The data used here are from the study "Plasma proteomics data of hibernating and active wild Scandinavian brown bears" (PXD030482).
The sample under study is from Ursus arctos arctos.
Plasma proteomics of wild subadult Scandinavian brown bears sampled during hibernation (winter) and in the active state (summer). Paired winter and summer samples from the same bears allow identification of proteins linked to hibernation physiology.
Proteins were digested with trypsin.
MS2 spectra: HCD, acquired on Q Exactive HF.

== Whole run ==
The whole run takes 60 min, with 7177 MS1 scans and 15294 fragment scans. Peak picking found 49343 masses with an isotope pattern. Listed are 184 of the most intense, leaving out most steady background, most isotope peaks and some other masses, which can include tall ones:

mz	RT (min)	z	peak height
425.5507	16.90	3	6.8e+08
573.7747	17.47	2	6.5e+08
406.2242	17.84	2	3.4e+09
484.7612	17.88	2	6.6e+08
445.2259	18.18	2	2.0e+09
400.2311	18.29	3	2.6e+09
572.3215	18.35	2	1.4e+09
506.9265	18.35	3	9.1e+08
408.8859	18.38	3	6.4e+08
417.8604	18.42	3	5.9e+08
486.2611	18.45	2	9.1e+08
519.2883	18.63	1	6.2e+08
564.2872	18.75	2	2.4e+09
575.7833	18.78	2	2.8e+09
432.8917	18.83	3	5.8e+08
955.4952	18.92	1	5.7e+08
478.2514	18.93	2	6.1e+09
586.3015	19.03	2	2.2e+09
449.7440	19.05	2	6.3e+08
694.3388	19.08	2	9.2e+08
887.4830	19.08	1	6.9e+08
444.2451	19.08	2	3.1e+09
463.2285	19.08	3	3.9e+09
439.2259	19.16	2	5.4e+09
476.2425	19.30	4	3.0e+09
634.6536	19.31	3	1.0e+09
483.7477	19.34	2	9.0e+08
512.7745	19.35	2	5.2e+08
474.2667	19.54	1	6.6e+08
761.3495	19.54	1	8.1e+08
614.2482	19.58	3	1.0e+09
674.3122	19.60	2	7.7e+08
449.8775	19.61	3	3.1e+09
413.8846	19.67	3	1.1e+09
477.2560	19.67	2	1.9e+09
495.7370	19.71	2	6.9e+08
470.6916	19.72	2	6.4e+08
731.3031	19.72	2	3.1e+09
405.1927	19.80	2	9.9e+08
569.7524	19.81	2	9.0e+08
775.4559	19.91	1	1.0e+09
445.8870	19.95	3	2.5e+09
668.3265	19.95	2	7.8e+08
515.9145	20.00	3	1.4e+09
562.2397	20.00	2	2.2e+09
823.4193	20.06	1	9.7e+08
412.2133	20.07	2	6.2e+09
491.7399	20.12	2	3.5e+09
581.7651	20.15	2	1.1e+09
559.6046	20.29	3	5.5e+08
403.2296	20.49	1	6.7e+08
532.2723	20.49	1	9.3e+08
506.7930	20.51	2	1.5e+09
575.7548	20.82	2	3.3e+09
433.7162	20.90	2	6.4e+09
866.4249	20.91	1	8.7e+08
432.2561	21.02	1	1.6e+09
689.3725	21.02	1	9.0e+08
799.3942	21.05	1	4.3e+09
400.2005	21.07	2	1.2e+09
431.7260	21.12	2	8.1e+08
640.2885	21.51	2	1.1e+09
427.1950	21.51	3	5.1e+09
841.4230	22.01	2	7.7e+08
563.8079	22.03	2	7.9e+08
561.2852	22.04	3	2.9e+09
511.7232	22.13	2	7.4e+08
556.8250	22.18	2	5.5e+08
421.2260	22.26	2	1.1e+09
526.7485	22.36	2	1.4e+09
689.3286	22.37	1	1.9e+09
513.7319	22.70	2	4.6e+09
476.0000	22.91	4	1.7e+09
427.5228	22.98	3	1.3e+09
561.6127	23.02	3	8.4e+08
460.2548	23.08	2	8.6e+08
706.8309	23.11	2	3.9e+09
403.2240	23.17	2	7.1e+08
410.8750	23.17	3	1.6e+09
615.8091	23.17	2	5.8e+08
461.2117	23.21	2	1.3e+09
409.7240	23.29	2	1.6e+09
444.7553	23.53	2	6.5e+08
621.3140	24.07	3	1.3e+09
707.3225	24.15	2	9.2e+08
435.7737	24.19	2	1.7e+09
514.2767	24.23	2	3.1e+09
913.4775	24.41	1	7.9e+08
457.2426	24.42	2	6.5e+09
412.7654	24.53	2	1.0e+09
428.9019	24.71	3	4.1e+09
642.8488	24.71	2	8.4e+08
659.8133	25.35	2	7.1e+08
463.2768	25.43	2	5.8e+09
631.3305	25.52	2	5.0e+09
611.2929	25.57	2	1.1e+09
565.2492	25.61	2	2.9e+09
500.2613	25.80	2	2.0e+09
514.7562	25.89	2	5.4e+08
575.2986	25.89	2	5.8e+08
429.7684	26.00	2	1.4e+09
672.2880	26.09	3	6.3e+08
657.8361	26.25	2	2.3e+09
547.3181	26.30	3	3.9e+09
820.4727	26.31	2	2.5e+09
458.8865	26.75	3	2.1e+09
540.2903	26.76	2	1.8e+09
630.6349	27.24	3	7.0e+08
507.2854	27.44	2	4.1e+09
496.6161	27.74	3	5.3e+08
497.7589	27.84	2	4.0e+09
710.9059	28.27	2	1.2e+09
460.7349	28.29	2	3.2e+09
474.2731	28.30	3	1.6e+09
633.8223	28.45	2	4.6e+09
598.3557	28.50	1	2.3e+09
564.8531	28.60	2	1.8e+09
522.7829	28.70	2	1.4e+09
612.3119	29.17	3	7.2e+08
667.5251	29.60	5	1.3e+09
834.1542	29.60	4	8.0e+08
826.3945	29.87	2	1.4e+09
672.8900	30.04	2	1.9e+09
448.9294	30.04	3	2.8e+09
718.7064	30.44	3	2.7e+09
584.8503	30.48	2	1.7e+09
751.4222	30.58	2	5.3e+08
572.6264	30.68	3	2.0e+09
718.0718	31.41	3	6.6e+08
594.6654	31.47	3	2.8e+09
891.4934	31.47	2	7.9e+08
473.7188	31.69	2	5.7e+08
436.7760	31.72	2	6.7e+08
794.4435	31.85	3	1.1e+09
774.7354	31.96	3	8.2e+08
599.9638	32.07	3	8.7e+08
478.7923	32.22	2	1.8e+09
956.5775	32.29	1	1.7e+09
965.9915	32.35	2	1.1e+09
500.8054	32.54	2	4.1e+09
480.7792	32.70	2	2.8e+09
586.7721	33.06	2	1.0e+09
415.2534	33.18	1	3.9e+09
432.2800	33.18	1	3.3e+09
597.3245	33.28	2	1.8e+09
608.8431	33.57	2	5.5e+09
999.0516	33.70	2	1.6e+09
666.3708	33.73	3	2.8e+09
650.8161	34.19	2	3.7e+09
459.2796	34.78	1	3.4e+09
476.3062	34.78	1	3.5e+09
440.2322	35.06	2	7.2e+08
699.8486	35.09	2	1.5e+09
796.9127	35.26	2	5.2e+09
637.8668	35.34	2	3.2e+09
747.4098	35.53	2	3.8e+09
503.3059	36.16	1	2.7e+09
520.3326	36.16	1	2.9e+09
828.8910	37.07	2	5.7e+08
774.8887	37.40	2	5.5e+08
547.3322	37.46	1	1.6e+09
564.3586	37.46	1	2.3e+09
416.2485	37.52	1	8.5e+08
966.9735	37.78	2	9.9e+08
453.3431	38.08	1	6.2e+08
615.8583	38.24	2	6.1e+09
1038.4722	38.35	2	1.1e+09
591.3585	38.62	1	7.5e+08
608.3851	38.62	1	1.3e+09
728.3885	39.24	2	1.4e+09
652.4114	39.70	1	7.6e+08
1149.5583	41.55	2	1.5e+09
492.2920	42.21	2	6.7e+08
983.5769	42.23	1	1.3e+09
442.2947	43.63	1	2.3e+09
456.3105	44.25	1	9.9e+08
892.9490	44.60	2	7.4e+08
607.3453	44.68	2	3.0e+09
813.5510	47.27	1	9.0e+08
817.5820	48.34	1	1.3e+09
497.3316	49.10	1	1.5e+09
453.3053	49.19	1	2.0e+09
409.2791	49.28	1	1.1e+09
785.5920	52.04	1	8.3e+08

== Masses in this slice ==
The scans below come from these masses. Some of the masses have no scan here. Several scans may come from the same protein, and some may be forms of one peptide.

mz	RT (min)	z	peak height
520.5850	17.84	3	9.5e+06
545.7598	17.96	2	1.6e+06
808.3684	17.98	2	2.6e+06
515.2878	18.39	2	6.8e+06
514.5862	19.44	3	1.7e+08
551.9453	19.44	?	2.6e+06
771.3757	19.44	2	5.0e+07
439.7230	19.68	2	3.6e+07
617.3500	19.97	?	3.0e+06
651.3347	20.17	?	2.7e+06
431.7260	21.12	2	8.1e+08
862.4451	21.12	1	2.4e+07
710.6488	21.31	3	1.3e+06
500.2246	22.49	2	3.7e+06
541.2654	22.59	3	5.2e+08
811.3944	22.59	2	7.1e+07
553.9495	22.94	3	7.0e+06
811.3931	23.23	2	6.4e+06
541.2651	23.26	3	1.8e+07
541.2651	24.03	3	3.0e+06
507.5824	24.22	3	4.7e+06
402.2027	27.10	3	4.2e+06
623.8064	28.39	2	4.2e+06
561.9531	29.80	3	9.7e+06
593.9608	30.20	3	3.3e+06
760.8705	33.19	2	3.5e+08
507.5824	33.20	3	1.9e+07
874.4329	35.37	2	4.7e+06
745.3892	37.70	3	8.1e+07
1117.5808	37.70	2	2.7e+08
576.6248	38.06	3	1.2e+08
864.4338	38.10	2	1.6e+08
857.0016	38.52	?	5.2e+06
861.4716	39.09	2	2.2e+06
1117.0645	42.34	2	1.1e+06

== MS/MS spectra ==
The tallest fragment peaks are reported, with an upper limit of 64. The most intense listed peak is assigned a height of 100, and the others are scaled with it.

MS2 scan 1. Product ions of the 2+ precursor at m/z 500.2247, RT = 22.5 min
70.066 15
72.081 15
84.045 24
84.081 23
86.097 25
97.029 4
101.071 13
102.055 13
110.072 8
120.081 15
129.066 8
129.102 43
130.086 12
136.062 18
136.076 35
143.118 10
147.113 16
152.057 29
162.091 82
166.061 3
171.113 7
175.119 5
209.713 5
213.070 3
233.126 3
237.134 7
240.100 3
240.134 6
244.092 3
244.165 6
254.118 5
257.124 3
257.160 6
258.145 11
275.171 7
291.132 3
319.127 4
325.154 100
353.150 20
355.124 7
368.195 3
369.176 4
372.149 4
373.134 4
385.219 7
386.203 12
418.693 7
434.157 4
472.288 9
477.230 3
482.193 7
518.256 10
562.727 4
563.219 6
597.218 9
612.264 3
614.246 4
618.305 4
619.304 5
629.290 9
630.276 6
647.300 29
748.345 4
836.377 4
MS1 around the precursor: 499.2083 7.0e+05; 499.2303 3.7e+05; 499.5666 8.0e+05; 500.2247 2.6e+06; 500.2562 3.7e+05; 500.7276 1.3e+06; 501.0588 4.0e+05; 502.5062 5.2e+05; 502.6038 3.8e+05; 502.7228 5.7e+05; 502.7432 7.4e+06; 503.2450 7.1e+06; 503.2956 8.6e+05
Peak identities: no ion series assigned
Assignment: none found

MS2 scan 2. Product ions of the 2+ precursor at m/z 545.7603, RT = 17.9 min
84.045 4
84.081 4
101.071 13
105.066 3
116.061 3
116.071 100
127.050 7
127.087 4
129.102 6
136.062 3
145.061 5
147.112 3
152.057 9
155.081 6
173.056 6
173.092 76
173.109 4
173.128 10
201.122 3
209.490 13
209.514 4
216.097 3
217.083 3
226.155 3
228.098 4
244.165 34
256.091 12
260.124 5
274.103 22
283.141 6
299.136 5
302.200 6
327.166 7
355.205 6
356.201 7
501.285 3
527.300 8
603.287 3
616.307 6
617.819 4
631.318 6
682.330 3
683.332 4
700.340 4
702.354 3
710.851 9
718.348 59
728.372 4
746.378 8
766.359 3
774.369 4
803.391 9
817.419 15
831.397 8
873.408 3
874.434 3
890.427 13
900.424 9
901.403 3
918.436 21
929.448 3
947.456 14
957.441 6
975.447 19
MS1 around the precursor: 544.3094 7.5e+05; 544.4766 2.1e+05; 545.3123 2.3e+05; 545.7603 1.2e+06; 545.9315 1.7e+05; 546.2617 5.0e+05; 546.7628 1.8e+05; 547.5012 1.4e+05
Peak identities:
ion	m/z
y1 +P	116.071
y2 +G	173.092
y3 +S	260.124
y7	631.318
y8 +S	718.348
y9 +V	817.419
b2 +GD	173.056
b3 +T	274.103
b6 +VSR	616.307
b8 +GT	774.369
b9 +G	831.397
b10 +S	918.436
b11 +G	975.447
y2-H2O	155.081
y4-H2O	299.136
y8-H2O	700.340
b3-H2O	256.091
b10-H2O	900.424
b10-NH3	901.403
b11-H2O	957.441
a2	145.061
a8	746.378
a11	947.456
internal TV-CO	173.128
internal TV	201.122
internal GTG	216.097
internal DT	217.083
Assignment: GDTVSRGTGSGP (0.99)

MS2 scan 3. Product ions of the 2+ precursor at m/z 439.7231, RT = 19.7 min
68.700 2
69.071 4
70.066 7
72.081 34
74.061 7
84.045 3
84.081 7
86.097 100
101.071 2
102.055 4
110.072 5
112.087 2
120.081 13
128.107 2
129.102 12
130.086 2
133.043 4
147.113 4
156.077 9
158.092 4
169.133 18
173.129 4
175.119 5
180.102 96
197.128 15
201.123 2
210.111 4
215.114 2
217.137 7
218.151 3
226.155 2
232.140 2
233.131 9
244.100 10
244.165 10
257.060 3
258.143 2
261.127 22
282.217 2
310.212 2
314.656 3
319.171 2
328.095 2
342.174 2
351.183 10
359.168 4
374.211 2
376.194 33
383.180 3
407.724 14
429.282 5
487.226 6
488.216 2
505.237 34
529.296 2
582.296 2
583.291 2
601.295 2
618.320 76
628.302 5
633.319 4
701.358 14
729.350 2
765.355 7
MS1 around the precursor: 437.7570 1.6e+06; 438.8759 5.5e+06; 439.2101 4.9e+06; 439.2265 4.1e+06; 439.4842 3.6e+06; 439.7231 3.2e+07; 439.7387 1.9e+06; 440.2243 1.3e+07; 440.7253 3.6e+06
Peak identities:
ion	m/z
y1 +R	175.119
y2 +G	232.140
y3 +S	319.171
y4 +G	376.194
y5 +E	505.237
y6 +L	618.320
y7 +M[Oxidation]	765.355
y7^2+	383.180
b2 +IM[Oxidation]	261.127
b3 +L	374.211
y1-NH3	158.092
y2-NH3	215.114
y4-NH3	359.168
y5-H2O	487.226
y6-NH3	601.295
y7-CH4SO	701.358
y7-CH4SO^2+	351.183
b2-CH4SO	197.128
b3-CH4SO	310.212
a2	233.131
prec-CH4SO^2+	407.724
E-H2O immonium	84.045
L/I immonium	86.097
E immonium	102.055
R-NH3 immonium	112.087
Assignment: IM[Oxidation]LEGSGR (0.99)

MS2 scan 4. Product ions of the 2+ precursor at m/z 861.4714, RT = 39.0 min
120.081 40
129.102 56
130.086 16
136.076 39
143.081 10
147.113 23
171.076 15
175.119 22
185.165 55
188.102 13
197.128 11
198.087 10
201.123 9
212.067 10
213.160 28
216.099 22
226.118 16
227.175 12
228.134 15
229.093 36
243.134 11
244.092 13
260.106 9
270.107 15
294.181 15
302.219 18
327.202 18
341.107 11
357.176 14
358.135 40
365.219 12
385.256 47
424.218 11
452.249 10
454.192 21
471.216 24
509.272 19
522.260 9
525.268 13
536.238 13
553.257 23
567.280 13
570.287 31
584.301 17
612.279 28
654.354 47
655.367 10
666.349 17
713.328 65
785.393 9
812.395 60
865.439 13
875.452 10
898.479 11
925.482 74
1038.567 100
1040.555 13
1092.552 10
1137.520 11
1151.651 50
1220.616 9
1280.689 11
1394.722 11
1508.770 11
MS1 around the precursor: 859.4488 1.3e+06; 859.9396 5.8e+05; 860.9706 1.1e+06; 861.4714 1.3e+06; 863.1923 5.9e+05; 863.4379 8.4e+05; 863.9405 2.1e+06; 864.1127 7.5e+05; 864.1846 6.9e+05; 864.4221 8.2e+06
Peak identities:
ion	m/z
y1 +R	175.119
y9	1151.651
b2 +AA	143.081
b6	570.287
b6-NH3	553.257
b7-NH3	666.349
Assignment: AAGQELLLELEKNHR at M+1 (0.80)

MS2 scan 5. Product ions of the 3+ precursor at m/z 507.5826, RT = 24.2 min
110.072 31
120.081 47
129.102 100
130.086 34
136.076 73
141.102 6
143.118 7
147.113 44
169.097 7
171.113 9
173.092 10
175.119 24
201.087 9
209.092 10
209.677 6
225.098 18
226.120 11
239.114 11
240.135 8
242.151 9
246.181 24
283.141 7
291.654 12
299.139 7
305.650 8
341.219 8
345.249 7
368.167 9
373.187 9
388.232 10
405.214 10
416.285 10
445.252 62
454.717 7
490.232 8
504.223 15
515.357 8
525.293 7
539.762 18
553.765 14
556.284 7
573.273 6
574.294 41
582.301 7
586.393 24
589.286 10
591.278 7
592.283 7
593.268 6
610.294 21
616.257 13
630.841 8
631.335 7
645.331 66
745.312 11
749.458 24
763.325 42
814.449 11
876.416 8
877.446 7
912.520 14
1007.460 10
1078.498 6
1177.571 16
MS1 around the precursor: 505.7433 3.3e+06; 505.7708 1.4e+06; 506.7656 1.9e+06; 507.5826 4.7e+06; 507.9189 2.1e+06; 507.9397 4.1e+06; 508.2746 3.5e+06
Peak identities:
ion	m/z
y1 +R	175.119
y4 +GGV	388.232
y5 +G	445.252
y6 +E	574.294
y7 +A	645.331
b6	616.257
b7 +F	763.325
b8 +I	876.416
y6-H2O	556.284
b3-H2O	283.141
b7-H2O	745.312
F immonium	120.081
Assignment: DGKEGEFIAEGGGVR (0.99)

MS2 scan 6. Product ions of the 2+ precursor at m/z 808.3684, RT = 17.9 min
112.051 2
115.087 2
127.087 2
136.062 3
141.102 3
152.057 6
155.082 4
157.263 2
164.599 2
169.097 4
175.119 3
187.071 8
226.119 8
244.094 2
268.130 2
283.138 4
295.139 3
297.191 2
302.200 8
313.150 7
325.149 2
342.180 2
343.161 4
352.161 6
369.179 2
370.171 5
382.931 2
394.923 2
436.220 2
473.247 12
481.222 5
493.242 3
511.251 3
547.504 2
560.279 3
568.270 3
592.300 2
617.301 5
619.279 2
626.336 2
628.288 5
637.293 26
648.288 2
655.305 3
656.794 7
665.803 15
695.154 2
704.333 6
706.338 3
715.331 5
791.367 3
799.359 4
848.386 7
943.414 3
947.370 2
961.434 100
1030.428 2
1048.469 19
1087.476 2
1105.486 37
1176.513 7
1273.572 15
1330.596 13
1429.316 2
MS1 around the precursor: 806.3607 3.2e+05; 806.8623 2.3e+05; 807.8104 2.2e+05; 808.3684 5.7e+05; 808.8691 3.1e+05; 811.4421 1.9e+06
Peak identities:
ion	m/z
y1 +R	175.119
y4 +P[Oxidation]GQ	473.247
y5 +S	560.279
y6 +G	617.301
y7 +S	704.333
y8 +S	791.367
y9 +G	848.386
y10 +P[Oxidation]	961.434
y10^2+	481.222
y11 +S	1048.469
y12 +G	1105.486
y13 +A	1176.513
y14 +P	1273.572
y14^2+	637.293
y15 +G	1330.596
y15^2+	665.803
y16^2+ +V	715.331
b2 +GE	187.071
b4 +VG	343.161
b6 +PA	511.251
b7 +G	568.270
b8 +S	655.305
y10-H2O	943.414
y12-H2O	1087.476
y14-H2O^2+	628.288
y15-H2O^2+	656.794
y16-H2O^2+	706.338
b3-H2O	268.130
b4-H2O	325.149
b6-H2O	493.242
prec-H2O^2+	799.359
internal GP-CO	127.087
internal PA-CO	141.102
internal GP	155.082
internal PA	169.097
internal GPA	226.119
internal GPAG	283.138
internal PAGS	313.150
Assignment: GEVGPAGSP[Oxidation]GSSGSP[Oxidation]GQR (0.75)

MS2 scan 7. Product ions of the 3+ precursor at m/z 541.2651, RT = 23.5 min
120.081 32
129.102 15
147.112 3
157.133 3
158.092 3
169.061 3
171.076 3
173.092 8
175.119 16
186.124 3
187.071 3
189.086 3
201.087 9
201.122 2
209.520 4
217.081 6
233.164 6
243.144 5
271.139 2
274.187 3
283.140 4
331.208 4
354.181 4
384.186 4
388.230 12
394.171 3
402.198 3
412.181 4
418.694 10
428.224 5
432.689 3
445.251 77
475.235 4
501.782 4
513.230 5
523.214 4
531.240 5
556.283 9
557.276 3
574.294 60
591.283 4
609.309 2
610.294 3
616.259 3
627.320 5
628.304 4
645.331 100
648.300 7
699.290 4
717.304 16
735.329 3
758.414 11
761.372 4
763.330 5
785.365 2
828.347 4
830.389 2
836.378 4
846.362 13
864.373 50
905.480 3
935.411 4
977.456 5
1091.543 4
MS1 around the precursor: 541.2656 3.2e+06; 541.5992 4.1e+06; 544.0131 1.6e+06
Against scan 5, this peptide measures about 101.05 Da heavier. The peaks in common include scan 5's y1, y4, y5, y6 and y7. Moved by the same mass: that scan's b6 to 717.304 (b7 here), b7 to 864.373 (b8 here), b8 to 977.456 (b9 here).
Peak identities:
ion	m/z
y1 +R	175.119
y2 +V	274.187
y3 +G	331.208
y4 +G	388.230
y5 +G	445.251
y6 +E	574.294
y7 +A	645.331
y8 +I	758.414
y9 +F	905.480
y11 +GE	1091.543
b2 +TD	217.081
b4 +GK	402.198
b5 +E	531.240
b7 +GE	717.304
b8 +F	864.373
b8^2+	432.689
b9 +I	977.456
y1-NH3	158.092
y5-NH3	428.224
y6-H2O	556.283
y7-H2O	627.320
y7-NH3	628.304
b4-H2O	384.186
b5-H2O	513.230
b7-H2O	699.290
b8-H2O	846.362
a2	189.086
a8	836.378
internal EG-H2O	169.061
internal AE-CO	173.092
internal GK	186.124
internal EG	187.071
internal AE	201.087
internal GGGV	271.139
F immonium	120.081
Assignment: TDGKEGEFIAEGGGVR (0.99)

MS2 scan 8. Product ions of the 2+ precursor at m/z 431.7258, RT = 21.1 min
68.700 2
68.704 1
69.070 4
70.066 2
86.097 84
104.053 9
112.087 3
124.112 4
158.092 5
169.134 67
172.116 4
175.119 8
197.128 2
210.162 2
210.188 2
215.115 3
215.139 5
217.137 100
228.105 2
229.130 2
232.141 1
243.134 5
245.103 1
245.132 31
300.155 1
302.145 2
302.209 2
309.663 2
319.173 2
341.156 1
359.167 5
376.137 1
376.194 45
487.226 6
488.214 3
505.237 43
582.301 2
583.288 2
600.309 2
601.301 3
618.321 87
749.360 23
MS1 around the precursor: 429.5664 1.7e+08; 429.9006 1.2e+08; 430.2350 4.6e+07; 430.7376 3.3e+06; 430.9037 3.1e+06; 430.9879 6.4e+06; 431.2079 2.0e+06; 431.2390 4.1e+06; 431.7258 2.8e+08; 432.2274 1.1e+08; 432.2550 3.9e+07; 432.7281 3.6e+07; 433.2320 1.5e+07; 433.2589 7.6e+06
Relative to scan 3, this peptide measures about 15.99 Da lighter. Shared peaks include scan 3's y1, y2, y3, y4, y5 and y6. Shifted by that mass: that scan's b2 to 245.132, y7 to 749.360.
Peak identities:
ion	m/z
y1 +R	175.119
y2 +G	232.141
y3 +S	319.173
y4 +G	376.194
y5 +E	505.237
y6 +L	618.321
y6^2+	309.663
y7 +M	749.360
b2 +IM	245.132
y1-NH3	158.092
y2-NH3	215.115
y3-NH3	302.145
y4-NH3	359.167
y5-H2O	487.226
y5-NH3	488.214
y6-H2O	600.309
a2	217.137
internal LE-CO	215.139
internal LE	243.134
internal LEG	300.155
L/I immonium	86.097
M immonium	104.053
R-NH3 immonium	112.087
Assignment: IMLEGSGR (0.99)

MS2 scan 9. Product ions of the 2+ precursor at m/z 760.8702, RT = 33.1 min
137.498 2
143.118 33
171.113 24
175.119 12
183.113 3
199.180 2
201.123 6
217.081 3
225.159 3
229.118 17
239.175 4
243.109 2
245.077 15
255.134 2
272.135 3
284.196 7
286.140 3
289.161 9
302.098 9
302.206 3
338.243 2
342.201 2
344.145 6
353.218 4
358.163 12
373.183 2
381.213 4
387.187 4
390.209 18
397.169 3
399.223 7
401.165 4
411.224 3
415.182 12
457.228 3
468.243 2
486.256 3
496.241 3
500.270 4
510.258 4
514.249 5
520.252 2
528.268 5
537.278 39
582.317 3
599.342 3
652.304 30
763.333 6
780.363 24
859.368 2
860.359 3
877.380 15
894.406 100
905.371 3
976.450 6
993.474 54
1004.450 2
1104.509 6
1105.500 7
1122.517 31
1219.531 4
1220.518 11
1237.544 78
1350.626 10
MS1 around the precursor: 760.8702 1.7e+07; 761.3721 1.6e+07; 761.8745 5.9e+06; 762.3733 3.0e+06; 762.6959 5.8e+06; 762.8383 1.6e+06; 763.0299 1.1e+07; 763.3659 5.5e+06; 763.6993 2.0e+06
Peak identities:
ion	m/z
y1 +R	175.119
y2 +N	289.161
y3 +T	390.209
y4 +F	537.278
y5 +D	652.304
y6 +Q	780.363
y7 +N	894.406
y8 +V	993.474
y9 +E	1122.517
y10 +D	1237.544
y11 +I	1350.626
b2 +GL	171.113
b3 +I	284.196
b4 +D	399.223
b5 +E	528.268
y2-NH3	272.135
y3-NH3	373.183
y4-NH3	520.252
y6-NH3	763.333
y7-NH3	877.380
y8-NH3	976.450
y9-H2O	1104.509
y9-NH3	1105.500
y10-H2O	1219.531
y10-NH3	1220.518
b4-H2O	381.213
b5-H2O	510.258
a2	143.118
a5	500.270
internal ID-CO	201.123
internal DE-CO	217.081
internal ID	229.118
internal NQ	243.109
internal DE	245.077
internal LID	342.201
internal DEV	344.145
internal IDE	358.163
internal IDEV	457.228
Assignment: GLIDEVNQDFTNR (0.99)

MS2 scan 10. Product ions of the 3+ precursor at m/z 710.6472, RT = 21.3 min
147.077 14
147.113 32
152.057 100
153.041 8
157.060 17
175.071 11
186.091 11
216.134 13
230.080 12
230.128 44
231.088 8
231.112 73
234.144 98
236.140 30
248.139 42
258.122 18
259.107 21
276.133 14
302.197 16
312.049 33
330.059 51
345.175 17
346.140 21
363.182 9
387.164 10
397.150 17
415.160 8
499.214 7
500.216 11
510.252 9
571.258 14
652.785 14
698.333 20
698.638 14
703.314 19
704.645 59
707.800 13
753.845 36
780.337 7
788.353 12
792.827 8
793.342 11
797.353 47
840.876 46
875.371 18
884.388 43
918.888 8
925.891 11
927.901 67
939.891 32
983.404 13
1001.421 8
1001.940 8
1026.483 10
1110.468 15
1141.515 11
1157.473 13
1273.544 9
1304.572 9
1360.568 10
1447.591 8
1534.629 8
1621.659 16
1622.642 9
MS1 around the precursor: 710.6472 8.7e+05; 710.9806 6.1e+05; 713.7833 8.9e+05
Peak identities:
ion	m/z
y1 +K	147.113
y2 +S	234.144
y3 +E	363.182
y4 +F	510.252
y6 +ST	698.333
y9 +RGD	1026.483
y10 +N[Deamidated]	1141.515
y10^2+	571.258
y11 +Y	1304.572
y11^2+	652.785
y12^2+ +T	703.314
y13^2+ +T	753.845
y14^2+ +S	797.353
y15^2+ +S	840.876
y17^2+ +SS	927.901
b2 +QF	276.133
y2-H2O	216.134
y3-H2O	345.175
y14-H2O^2+	788.353
y17-H2O^2+	918.888
b2-H2O	258.122
b2-NH3	259.107
b3-NH3	346.140
b13-H2O^2+	707.800
b16-H2O^2+	875.371
b17-H2O^2+	939.891
b18-H2O^2+	983.404
a2	248.139
prec-H2O^3+	704.645
internal SS-CO	147.077
internal SS-H2O	157.060
internal SS	175.071
Assignment: QFSSSSTTYN[Deamidated]RGDSTFESK (0.98)

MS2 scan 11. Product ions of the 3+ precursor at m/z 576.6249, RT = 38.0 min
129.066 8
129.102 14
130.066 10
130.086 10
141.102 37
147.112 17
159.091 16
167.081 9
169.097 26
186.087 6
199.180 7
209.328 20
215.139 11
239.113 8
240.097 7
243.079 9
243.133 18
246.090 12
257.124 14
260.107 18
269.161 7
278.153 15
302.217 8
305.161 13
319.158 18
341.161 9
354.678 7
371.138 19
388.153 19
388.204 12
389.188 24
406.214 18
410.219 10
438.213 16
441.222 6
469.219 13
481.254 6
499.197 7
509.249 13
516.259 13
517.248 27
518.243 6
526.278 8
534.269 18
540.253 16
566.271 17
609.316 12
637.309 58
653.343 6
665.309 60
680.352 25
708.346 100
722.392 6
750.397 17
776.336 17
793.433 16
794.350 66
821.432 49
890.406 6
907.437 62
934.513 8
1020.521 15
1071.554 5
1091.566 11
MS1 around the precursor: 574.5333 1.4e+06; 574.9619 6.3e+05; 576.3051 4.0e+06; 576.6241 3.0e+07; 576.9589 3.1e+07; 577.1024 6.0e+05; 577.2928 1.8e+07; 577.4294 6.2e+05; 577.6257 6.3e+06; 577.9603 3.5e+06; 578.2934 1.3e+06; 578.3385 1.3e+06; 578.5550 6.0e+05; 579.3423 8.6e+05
Peak identities:
ion	m/z
y1 +K	147.112
y2 +M	278.153
y3 +Q	406.214
y4 +Q	534.269
y5 +M	665.309
y6 +E	794.350
y7 +L	907.437
y8 +L	1020.521
y9 +A	1091.566
b2 +AP	169.097
b5 +PGW	509.249
b6 +Q	637.309
b7 +A	708.346
b8 +L	821.432
b9 +L	934.513
y1-H2O	129.102
y1-NH3	130.086
y3-H2O	388.204
y3-NH3	389.188
y4-H2O	516.259
y4-NH3	517.248
y6-H2O	776.336
y7-NH3	890.406
b4-H2O	305.161
a2	141.102
a5	481.254
a6	609.316
a7	680.352
a8	793.433
internal LE-CO	215.139
internal LE	243.133
internal QQ	257.124
internal MQ	260.107
internal PGW	341.161
internal PPGW	438.213
internal PGWQ	469.219
internal PGWQA	540.253
internal PPGWQ	566.271
internal PGWQAL	653.343
W immonium	159.091
Assignment: APPGWQALLEMQQMK (0.99)

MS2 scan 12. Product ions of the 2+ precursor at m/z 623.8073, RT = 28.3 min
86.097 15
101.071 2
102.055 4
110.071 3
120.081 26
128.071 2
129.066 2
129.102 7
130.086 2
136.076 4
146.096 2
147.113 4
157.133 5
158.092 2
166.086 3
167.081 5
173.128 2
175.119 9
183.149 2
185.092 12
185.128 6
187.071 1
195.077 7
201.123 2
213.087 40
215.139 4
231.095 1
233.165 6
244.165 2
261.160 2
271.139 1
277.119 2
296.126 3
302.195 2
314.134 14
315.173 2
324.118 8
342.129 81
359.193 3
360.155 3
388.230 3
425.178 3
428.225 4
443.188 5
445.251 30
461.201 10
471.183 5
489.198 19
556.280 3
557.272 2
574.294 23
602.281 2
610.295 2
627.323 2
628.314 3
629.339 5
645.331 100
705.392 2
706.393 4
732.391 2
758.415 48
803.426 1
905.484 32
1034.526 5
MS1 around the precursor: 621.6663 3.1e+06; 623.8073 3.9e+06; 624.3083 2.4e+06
Relative to scan 5, the neutral mass is about 274.13 Da lighter. Shared peaks include that scan's y1, y4, y5, y6 and y7. Moved by the same mass: that scan's b6 to 342.129 (b3 here), b7 to 489.198 (b4 here), b8 to 602.281 (b5 here).
Peak identities:
ion	m/z
y1 +R	175.119
y4 +GGV	388.230
y5 +G	445.251
y6 +E	574.294
y7 +A	645.331
y8 +I	758.415
y9 +F	905.484
y10 +E	1034.526
b2 +[Delta:H(2)C(2)]-EG	213.087
b3 +E	342.129
b4 +F	489.198
b5 +I	602.281
y1-NH3	158.092
y5-NH3	428.225
y6-H2O	556.280
y6-NH3	557.272
y7-H2O	627.323
b2-H2O	195.077
b3-H2O	324.118
b4-H2O	471.183
a1	128.071
a2	185.092
a3	314.134
a4	461.201
internal IA-CO	157.133
internal IA	185.128
internal GE	187.071
internal FI-CO	233.165
internal FI	261.160
internal GGGV	271.139
internal EF	277.119
L/I immonium	86.097
E immonium	102.055
F immonium	120.081
Assignment: [Delta:H(2)C(2)]-EGEFIAEGGGVR (0.85)

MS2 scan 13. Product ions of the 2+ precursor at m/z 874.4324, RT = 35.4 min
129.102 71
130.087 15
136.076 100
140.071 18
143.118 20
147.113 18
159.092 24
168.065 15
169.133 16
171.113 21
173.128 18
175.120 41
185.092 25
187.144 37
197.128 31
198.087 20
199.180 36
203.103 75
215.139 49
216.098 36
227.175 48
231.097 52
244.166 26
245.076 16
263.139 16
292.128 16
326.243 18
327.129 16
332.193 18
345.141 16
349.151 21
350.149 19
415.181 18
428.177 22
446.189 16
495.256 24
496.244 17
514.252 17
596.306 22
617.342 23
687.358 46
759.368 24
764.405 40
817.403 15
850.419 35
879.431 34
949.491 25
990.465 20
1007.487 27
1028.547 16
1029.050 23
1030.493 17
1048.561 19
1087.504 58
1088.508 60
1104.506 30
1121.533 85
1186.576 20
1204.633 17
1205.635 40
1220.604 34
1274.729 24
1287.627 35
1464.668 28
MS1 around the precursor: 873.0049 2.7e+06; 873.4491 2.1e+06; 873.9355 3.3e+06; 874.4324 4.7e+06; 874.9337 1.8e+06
Against scan 9, this peptide measures about 227.12 Da heavier. Recurring here: scan 9's b2. Moved by the same mass: that scan's y3 to 617.342 (y5 here), y4 to 764.405 (y6 here), y5 to 879.431 (y7 here), y6 to 1007.487 (y8 here), y7 to 1121.533 (y9 here).
Peak identities:
ion	m/z
y5	617.342
y6 +F	764.405
y7 +D	879.431
y8 +Q	1007.487
y9 +N	1121.533
y10 +V	1220.604
y12 +DE	1464.668
b2 +GL	171.113
y8-NH3	990.465
y9-NH3	1104.506
a2	143.118
Assignment: GLIDEVNQDFTNRIN (0.99)

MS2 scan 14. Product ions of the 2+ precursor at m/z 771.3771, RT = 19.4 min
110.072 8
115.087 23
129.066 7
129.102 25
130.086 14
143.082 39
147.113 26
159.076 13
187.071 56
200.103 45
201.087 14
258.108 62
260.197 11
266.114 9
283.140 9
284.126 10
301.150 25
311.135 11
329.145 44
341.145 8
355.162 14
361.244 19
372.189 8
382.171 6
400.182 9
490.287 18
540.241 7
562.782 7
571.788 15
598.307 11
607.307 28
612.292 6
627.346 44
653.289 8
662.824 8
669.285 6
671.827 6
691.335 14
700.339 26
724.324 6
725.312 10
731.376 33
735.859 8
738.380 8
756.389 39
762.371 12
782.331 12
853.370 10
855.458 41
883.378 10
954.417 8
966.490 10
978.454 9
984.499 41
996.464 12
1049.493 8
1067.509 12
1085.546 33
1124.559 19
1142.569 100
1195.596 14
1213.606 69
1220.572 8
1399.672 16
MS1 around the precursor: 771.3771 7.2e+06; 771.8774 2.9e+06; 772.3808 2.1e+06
Peak identities:
ion	m/z
y1 +K	147.113
y2 +L	260.197
y3 +T	361.244
y4 +E	490.287
y5 +H	627.346
y6 +E	756.389
y7 +V	855.458
y8 +E	984.499
y9 +T	1085.546
y10 +G	1142.569
y10^2+	571.788
y11 +A	1213.606
y11^2+	607.307
y12^2+ +E	671.827
y13 +G	1399.672
y13^2+	700.339
y14^2+ +A	735.859
b2 +AA	143.082
b3 +G	200.103
b4 +E	329.145
b5 +A	400.182
y1-H2O	129.102
y1-NH3	130.086
y6-H2O	738.380
y8-H2O	966.490
y10-H2O	1124.559
y10-H2O^2+	562.782
y11-H2O	1195.596
y11-H2O^2+	598.307
y12-H2O^2+	662.824
y13-H2O^2+	691.335
b4-H2O	311.135
b5-H2O	382.171
b7-H2O	540.241
b8-H2O	669.285
a2	115.087
a4	301.150
a5	372.189
prec-H2O^2+	762.371
internal AG	129.066
internal GT	159.076
internal GE	187.071
internal EA	201.087
internal AGE	258.108
H immonium	110.072
Assignment: AAGEAGTEVEHETLK (0.99)

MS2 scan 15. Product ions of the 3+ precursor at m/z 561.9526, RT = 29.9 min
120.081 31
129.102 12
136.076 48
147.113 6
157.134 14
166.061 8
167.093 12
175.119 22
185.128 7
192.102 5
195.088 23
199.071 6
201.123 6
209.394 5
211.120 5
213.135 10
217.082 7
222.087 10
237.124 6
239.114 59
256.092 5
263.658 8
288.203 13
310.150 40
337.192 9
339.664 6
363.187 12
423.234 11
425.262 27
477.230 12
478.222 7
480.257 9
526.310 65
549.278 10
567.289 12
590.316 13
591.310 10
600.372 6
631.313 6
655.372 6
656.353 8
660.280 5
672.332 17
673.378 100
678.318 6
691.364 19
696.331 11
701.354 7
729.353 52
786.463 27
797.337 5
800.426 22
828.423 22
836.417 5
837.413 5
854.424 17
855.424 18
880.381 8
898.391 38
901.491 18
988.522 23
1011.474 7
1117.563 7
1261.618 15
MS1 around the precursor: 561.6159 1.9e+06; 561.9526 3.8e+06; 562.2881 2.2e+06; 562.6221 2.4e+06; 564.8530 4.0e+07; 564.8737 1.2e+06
Peak identities:
ion	m/z
y1 +R	175.119
y2 +L	288.203
y3 +H	425.262
y3^2+	213.135
y4 +T	526.310
y4^2+	263.658
y5 +F	673.378
y5^2+	337.192
y6 +I	786.463
y7 +D	901.491
y8 +S	988.522
y9 +E	1117.563
y11 +GS	1261.618
y11^2+	631.313
b2 +TH	239.114
b3 +A	310.150
b4 +L	423.234
b5 +G	480.257
b6 +S	567.289
b7 +E	696.331
b9 +SD	898.391
b10 +I	1011.474
y5-H2O	655.372
y5-NH3	656.353
b6-H2O	549.278
b7-H2O	678.318
b7-H2O^2+	339.664
b9-H2O	880.381
a2	211.120
internal AL-CO	157.134
internal AL	185.128
internal SE-H2O	199.071
internal SE	217.082
internal DIFT	477.230
F immonium	120.081
Assignment: THALGSESDIFTHLR (0.99)

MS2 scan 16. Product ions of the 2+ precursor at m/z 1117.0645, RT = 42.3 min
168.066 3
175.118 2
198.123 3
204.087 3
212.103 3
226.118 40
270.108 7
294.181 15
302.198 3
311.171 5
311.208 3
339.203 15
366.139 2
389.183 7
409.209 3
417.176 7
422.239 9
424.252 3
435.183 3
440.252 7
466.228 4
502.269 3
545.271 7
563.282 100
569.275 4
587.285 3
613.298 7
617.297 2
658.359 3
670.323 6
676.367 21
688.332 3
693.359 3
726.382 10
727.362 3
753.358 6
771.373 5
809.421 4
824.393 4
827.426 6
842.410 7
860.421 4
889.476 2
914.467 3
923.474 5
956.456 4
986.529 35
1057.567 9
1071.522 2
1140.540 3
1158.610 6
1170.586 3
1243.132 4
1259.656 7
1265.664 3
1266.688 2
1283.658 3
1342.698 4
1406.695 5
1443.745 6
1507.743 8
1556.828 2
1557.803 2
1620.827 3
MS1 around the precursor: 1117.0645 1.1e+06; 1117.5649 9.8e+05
Peak identities:
ion	m/z
y2 +FK	294.181
y3 +D	409.209
y4 +G	466.228
y5 +P	563.282
y6 +L	676.367
y8 +NV	889.476
y9 +P	986.529
y10 +A	1057.567
y11 +T	1158.610
y12 +T	1259.656
y13 +M[Oxidation]	1406.695
y14 +T	1507.743
y15 +L	1620.827
y17^2+ +PQ	923.474
b5	613.298
b6 +L	726.382
b7 +T	827.426
y5-H2O	545.271
y6-H2O	658.359
y13-CH4SO	1342.698
y14-CH4SO	1443.745
y15-CH4SO	1556.828
y17-H2O^2+	914.467
b7-H2O	809.421
b8-H2O	956.456
internal PQ-CO	198.123
internal PN	212.103
internal PQ	226.118
internal PGD	270.108
internal PNV	311.171
internal LPQ	339.203
internal PGDF	417.176
internal PNVL	424.252
internal PQLT	440.252
internal YLPQ	502.269
internal PQLTM[Oxidation]	587.285
internal PQLTM[Oxidation]T	688.332
Assignment: [Gln->pyro-Glu]-QYLPQLTM[Oxidation]TTAPNVLPGDFK (0.99)

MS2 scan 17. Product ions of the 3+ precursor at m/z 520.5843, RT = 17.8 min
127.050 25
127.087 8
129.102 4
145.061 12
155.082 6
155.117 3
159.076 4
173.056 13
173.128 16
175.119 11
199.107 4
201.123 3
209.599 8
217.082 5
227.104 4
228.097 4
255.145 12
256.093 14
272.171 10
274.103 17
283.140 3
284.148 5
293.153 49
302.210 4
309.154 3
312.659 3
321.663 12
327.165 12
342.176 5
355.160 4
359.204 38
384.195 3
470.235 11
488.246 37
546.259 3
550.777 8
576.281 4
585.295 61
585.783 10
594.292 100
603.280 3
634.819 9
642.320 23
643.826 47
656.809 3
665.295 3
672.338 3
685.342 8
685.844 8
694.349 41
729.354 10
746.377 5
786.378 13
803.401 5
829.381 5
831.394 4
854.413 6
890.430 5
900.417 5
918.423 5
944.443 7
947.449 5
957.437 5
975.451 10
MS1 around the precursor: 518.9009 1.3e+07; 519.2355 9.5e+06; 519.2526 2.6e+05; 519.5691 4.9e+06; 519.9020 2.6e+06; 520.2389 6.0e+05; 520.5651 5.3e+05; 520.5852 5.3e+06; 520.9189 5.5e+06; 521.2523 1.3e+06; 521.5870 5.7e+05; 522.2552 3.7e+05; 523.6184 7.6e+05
Compared with scan 2, this peptide measures about 469.23 Da heavier. Shared peaks include scan 2's b2, b3, b9, b10 and b11. Moved by the same mass: that scan's y1 to 585.295 (y5 here), y2 to 642.320 (y6 here), y3 to 729.354 (y7 here).
Peak identities:
ion	m/z
y1 +R	175.119
y2 +P	272.171
y3 +S	359.204
y4 +E	488.246
y5 +P	585.295
y5^2+	293.153
y6 +G	642.320
y6^2+	321.663
y7 +S	729.354
y8 +G	786.378
y10 +GT	944.443
y11^2+ +R	550.777
y12^2+ +S	594.292
y13^2+ +V	643.826
y14^2+ +T	694.349
b2 +GD	173.056
b3 +T	274.103
b9	831.394
b10 +S	918.423
b11 +G	975.451
y2-NH3	255.145
y3-NH3	342.176
y4-H2O	470.235
y5-H2O^2+	284.148
y6-H2O^2+	312.659
y12-NH3^2+	585.783
y13-H2O^2+	634.819
y14-H2O^2+	685.342
b3-H2O	256.093
b4-H2O	355.160
b10-H2O	900.417
b11-H2O	957.437
a2	145.061
a9	803.401
a10	890.430
a11	947.449
internal GP-CO	127.087
internal GP	155.082
internal GT	159.076
internal TV-CO	173.128
internal PE-CO	199.107
internal TV	201.123
internal DT	217.082
internal PE	227.104
y14-H2O^2+ 13C	685.844
Assignment: GDTVSRGTGSGPESPR (0.99)

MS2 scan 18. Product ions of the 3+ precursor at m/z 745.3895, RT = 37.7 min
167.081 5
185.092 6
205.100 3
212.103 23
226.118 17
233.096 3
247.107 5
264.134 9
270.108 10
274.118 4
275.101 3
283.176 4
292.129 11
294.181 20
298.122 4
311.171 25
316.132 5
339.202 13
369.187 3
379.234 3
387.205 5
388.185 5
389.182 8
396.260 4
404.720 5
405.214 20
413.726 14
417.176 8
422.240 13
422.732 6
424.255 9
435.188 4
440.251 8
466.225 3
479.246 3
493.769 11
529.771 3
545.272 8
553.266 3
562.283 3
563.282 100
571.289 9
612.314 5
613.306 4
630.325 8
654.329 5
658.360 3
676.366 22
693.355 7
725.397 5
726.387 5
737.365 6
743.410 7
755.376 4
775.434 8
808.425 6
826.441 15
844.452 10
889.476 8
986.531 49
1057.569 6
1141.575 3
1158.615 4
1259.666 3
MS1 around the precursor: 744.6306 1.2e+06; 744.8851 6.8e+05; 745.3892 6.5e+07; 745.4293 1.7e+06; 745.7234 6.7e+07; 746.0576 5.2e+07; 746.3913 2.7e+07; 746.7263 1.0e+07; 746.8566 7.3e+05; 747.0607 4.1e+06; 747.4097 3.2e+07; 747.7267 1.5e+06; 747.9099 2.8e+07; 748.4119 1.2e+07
Against scan 16, this peptide measures about 1.03 Da heavier. Recurring here: scan 16's y4, y5, y6, y8, y9, y10, y11 and y12.
Peak identities:
ion	m/z
y2 +FK	294.181
y4 +GD	466.225
y5 +P	563.282
y6 +L	676.366
y7 +V	775.434
y8 +N	889.476
y9 +P	986.531
y9^2+	493.769
y10 +A	1057.569
y11 +T	1158.615
y12 +T	1259.666
b2 +QY	292.129
b3 +L	405.214
b5 +PQ	630.325
b6 +L	743.410
b7 +T	844.452
y5-H2O	545.272
y6-H2O	658.360
b2-H2O	274.118
b2-NH3	275.101
b3-H2O	387.205
b3-NH3	388.185
b5-H2O	612.314
b6-H2O	725.397
b6-NH3	726.387
b7-H2O	826.441
a2	264.134
internal TM-CO	205.100
internal PN	212.103
internal PQ	226.118
internal TM	233.096
internal PGD	270.108
internal PNV	311.171
internal LPQ	339.202
internal PGDF	417.176
internal PNVL	424.255
internal TMTT	435.188
internal PQLT	440.251
internal PQLTM	571.289
Assignment: QYLPQLTMTTAPNVLPGDFK (0.99)

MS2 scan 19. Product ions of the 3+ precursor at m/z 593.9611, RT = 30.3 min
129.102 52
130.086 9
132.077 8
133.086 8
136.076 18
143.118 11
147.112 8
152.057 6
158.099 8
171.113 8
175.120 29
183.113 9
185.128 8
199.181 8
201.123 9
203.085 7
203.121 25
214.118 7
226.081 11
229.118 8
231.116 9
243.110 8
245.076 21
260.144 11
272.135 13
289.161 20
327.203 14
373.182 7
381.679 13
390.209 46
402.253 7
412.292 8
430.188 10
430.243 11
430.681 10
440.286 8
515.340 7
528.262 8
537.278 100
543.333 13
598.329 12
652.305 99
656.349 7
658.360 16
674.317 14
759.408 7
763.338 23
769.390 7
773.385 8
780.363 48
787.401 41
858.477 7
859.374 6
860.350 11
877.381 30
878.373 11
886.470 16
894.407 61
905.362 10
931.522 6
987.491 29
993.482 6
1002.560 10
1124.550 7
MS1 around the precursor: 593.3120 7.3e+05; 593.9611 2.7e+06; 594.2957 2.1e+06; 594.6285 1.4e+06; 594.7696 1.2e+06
Compared with scan 9, the neutral mass is about 259.14 Da heavier. The peaks in common include scan 9's y1, y2, y3, y4, y5, y6, y7 and y8. Shifted by that mass: that scan's b2 to 430.243 (b4 here), b3 to 543.333 (b5 here), b4 to 658.360 (b6 here), b5 to 787.401 (b7 here).
Peak identities:
ion	m/z
y1 +R	175.120
y2 +N	289.161
y3 +T	390.209
y4 +F	537.278
y5 +D	652.305
y6 +Q	780.363
y7 +N	894.407
y8 +V	993.482
b2 +MK	260.144
b4 +GL	430.243
b5 +I	543.333
b6 +D	658.360
b7 +E	787.401
b8 +V	886.470
y2-NH3	272.135
y3-NH3	373.182
y6-NH3	763.338
y6-H2O^2+	381.679
y7-NH3	877.381
b7-H2O	769.390
a4	402.253
a5	515.340
a7	759.408
a8	858.477
internal GL-CO	143.118
internal GL	171.113
internal ID-CO	201.123
internal VN	214.118
internal ID	229.118
internal NQ	243.110
internal DE	245.076
internal KGLI	412.292
Assignment: MKGLIDEVNQDFTNR (0.98)

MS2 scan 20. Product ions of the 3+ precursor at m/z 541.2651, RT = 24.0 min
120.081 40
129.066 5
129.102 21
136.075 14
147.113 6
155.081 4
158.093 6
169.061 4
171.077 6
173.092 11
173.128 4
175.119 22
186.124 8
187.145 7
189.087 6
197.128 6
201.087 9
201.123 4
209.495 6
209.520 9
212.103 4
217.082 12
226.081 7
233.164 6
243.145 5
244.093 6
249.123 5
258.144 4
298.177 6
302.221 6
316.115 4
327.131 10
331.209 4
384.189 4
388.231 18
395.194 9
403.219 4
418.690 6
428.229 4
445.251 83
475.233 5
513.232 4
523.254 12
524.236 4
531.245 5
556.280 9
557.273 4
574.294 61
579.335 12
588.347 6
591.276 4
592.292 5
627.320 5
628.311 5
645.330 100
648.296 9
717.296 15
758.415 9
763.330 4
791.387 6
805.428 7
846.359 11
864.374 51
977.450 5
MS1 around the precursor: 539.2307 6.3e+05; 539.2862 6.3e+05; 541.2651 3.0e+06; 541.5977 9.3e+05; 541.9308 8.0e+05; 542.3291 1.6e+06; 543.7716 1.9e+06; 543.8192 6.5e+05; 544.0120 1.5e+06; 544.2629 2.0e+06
Same precursor as scan 7. Shared peaks include that scan's b9, y1, y3, y4, y5, y6, y7 and y8.
Peak identities:
ion	m/z
y1 +R	175.119
y3 +GV	331.209
y4 +G	388.231
y5 +G	445.251
y6 +E	574.294
y7 +A	645.330
y8 +I	758.415
b2 +TD	217.082
b5 +GKE	531.245
b8 +GEF	864.374
b9 +I	977.450
y1-NH3	158.093
y5-NH3	428.229
y6-H2O	556.280
y6-NH3	557.273
y7-H2O	627.320
b4-H2O	384.189
b5-H2O	513.232
b8-H2O	846.359
a2	189.087
internal AE-CO	173.092
internal GK	186.124
internal AE	201.087
internal EGG-H2O	226.081
internal EGG	244.093
internal KE	258.144
internal EGE	316.115
F immonium	120.081
Assignment: TDGKEGEFIAEGGGVR (0.99)

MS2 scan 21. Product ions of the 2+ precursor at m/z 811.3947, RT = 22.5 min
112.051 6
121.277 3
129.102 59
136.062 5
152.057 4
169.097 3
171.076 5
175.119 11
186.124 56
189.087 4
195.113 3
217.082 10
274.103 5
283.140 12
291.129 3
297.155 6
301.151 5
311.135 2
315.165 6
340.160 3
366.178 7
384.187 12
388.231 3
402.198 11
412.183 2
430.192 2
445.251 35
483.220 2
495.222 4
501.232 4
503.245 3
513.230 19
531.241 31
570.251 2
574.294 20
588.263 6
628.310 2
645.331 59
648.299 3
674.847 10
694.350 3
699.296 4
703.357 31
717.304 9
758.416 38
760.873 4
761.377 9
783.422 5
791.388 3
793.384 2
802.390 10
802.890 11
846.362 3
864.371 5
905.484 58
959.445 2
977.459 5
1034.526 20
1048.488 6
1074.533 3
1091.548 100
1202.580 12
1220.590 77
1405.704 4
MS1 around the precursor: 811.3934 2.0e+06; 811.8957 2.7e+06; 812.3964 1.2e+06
The same neutral mass as scan 7, in a different charge state. Recurring here: that scan's y1, y4, y5, y6, y7, y8, y9 and y11.
Peak identities:
ion	m/z
y1 +R	175.119
y4 +GGV	388.231
y5 +G	445.251
y6 +E	574.294
y7 +A	645.331
y8 +I	758.416
y9 +F	905.484
y10 +E	1034.526
y11 +G	1091.548
y12 +E	1220.590
y13^2+ +K	674.847
y14 +G	1405.704
y14^2+	703.357
y15^2+ +D	760.873
b2 +TD	217.082
b3 +G	274.103
b4 +K	402.198
b5 +E	531.241
b6 +G	588.263
b7 +E	717.304
b8 +F	864.371
b9 +I	977.459
b10 +A	1048.488
y7-NH3	628.310
y12-H2O	1202.580
y14-H2O^2+	694.350
b4-H2O	384.187
b5-H2O	513.230
b6-H2O	570.251
b7-H2O	699.296
b8-H2O	846.362
b9-H2O	959.445
a2	189.087
a5	503.245
prec-H2O^2+	802.390
internal GK	186.124
internal GKE-H2O	297.155
internal DGK	301.151
internal GKE	315.165
internal DGKE	430.192
prec-H2O^2+ 13C	802.890
Assignment: TDGKEGEFIAEGGGVR (0.99)

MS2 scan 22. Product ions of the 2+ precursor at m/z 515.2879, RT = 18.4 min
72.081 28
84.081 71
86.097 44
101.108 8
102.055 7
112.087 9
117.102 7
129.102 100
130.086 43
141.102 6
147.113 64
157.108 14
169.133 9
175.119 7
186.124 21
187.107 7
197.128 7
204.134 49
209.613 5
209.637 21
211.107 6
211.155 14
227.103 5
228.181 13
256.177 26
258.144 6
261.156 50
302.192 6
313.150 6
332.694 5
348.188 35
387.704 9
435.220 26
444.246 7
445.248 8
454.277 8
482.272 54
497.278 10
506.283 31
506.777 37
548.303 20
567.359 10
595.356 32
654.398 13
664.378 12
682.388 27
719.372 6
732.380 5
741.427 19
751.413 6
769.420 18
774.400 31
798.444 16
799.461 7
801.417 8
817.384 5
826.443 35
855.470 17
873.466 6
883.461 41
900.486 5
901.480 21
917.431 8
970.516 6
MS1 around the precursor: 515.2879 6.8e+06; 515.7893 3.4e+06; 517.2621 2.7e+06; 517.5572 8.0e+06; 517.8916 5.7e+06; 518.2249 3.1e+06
Peak identities:
ion	m/z
y1 +K	147.113
y2 +G	204.134
y3 +G	261.156
y4 +S	348.188
y5 +S	435.220
y6 +L	548.303
y8 +PE	774.400
y8^2+	387.704
y9 +V	873.466
b2 +RV	256.177
b4 +PE	482.272
b5 +L	595.356
b6 +S	682.388
b7 +S	769.420
b8 +G	826.443
b9 +G	883.461
y1-H2O	129.102
y1-NH3	130.086
y2-H2O	186.124
y2-NH3	187.107
b6-H2O	664.378
b6-H2O^2+	332.694
b7-H2O	751.413
a2	228.181
a4	454.277
a5	567.359
a6	654.398
a7	741.427
a8	798.444
a9	855.470
prec-H2O^2+	506.283
prec-NH3^2+	506.777
internal VP-CO	169.133
internal VP	197.128
internal PE	227.103
V immonium	72.081
K-NH3 immonium	84.081
L/I immonium	86.097
K immonium	101.108
E immonium	102.055
R-NH3 immonium	112.087
Assignment: RVPELSSGGK (0.99)

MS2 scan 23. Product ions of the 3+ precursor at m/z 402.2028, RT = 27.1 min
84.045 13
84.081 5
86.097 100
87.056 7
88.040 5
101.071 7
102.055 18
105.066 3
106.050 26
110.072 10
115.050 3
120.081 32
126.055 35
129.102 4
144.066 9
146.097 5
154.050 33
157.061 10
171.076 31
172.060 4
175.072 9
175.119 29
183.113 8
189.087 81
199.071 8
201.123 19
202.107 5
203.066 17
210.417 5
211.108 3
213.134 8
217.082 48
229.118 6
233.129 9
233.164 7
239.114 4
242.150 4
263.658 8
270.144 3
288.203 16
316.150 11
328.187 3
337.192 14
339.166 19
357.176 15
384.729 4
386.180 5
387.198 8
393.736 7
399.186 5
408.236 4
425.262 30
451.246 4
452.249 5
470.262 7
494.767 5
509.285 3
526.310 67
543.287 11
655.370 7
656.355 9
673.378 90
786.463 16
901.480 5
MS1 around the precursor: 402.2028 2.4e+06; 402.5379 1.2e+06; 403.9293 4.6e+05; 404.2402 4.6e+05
Against scan 15, this peptide measures about 479.25 Da lighter. The peaks in common include scan 15's y3, y3^2+, y4, y4^2+, y5, y5^2+, y6 and y7. Moved by the same mass: that scan's b7 to 217.082 (b2 here).
Peak identities:
ion	m/z
y1 +R	175.119
y2 +L	288.203
y3 +H	425.262
y3^2+	213.134
y4 +T	526.310
y4^2+	263.658
y5 +F	673.378
y5^2+	337.192
y6 +I	786.463
y6^2+	393.736
y7 +D	901.480
y7^2+	451.246
y8^2+ +S	494.767
b2 +SE	217.082
y3-NH3	408.236
y4-NH3	509.285
y5-H2O	655.370
y5-NH3	656.355
y5-H2O^2+	328.187
y6-H2O^2+	384.729
b2-H2O	199.071
a2	189.087
internal SD-CO	175.072
internal DI-CO	201.123
internal SD	203.066
internal DI	229.118
internal TH	239.114
internal SDI	316.150
internal FTH	386.180
E-H2O immonium	84.045
L/I immonium	86.097
D immonium	88.040
E immonium	102.055
H immonium	110.072
F immonium	120.081
Assignment: SESDIFTHLR (0.99)

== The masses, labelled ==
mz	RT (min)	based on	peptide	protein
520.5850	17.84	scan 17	GDTVSRGTGSGPESPR	Fibrinogen alpha chain (A0A452RFM8)
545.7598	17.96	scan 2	GDTVSRGTGSGP	Fibrinogen alpha chain (A0A452RFM8)
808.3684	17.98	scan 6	GEVGPAGSP[Oxidation]GSSGSP[Oxidation]GQR (uncertain)	COL3A1, if the peptide is right
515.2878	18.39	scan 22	RVPELSSGGK	Fibrinogen alpha chain (A0A452RFM8)
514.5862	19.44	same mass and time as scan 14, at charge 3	AAGEAGTEVEHETLK	Fibrinogen alpha chain (A0A452RFM8)
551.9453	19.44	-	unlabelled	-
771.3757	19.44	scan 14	AAGEAGTEVEHETLK	Fibrinogen alpha chain (A0A452RFM8)
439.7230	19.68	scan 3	IM[Oxidation]LEGSGR	Fibrinogen alpha chain (A0A452RFM8)
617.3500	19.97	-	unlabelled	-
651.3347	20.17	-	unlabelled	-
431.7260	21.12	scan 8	IMLEGSGR	Fibrinogen alpha chain (A0A452RFM8)
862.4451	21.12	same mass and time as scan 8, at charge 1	IMLEGSGR	Fibrinogen alpha chain (A0A452RFM8)
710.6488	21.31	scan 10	QFSSSSTTYN[Deamidated]RGDSTFESK	Fibrinogen alpha chain (A0A452RFM8)
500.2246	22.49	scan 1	unlabelled	-
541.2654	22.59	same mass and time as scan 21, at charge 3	TDGKEGEFIAEGGGVR	Fibrinogen alpha chain (A0A452RFM8)
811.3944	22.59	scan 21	TDGKEGEFIAEGGGVR	Fibrinogen alpha chain (A0A452RFM8)
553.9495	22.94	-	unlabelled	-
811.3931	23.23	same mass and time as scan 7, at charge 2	TDGKEGEFIAEGGGVR	Fibrinogen alpha chain (A0A452RFM8)
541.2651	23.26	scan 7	TDGKEGEFIAEGGGVR	Fibrinogen alpha chain (A0A452RFM8)
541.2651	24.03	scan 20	TDGKEGEFIAEGGGVR	Fibrinogen alpha chain (A0A452RFM8)
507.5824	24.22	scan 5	DGKEGEFIAEGGGVR	Fibrinogen alpha chain (A0A452RFM8)
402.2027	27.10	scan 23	SESDIFTHLR	Fibrinogen alpha chain (A0A452RFM8)
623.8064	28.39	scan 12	[Delta:H(2)C(2)]-EGEFIAEGGGVR	Fibrinogen alpha chain (A0A452RFM8)
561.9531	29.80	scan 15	THALGSESDIFTHLR	Fibrinogen alpha chain (A0A452RFM8)
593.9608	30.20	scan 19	MKGLIDEVNQDFTNR	Fibrinogen alpha chain (A0A452RFM8)
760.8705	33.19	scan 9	GLIDEVNQDFTNR	Fibrinogen alpha chain (A0A452RFM8)
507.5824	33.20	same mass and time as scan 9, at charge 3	GLIDEVNQDFTNR	Fibrinogen alpha chain (A0A452RFM8)
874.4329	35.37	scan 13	GLIDEVNQDFTNRIN	Fibrinogen alpha chain (A0A452RFM8)
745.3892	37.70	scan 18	QYLPQLTMTTAPNVLPGDFK	Fibrinogen alpha chain (A0A452RFM8)
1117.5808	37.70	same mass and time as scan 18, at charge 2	QYLPQLTMTTAPNVLPGDFK	Fibrinogen alpha chain (A0A452RFM8)
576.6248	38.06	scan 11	APPGWQALLEMQQMK	Fibrinogen alpha chain (A0A452RFM8)
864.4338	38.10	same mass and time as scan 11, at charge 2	APPGWQALLEMQQMK	Fibrinogen alpha chain (A0A452RFM8)
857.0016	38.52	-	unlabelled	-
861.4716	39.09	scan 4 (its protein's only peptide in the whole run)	AAGQELLLELEKNHR at M+1 (uncertain)	ADAM33, if the peptide is right (rests on one peptide)
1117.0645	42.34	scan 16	[Gln->pyro-Glu]-QYLPQLTM[Oxidation]TTAPNVLPGDFK	Fibrinogen alpha chain (A0A452RFM8)

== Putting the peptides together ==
- Scans 2, 3, 5, 7, 8, 9, 10, 11, 12, 13, 14, 15, 16, 17, 18, 19, 20, 21, 22 and 23: 16 peptides of Fibrinogen alpha chain (A0A452RFM8, Ursus americanus). These scans cover residues 20-35, 70-86, 219-238, 244-266, 272-287, 740-763, 770-788 and 792-806 of its 1064 residues.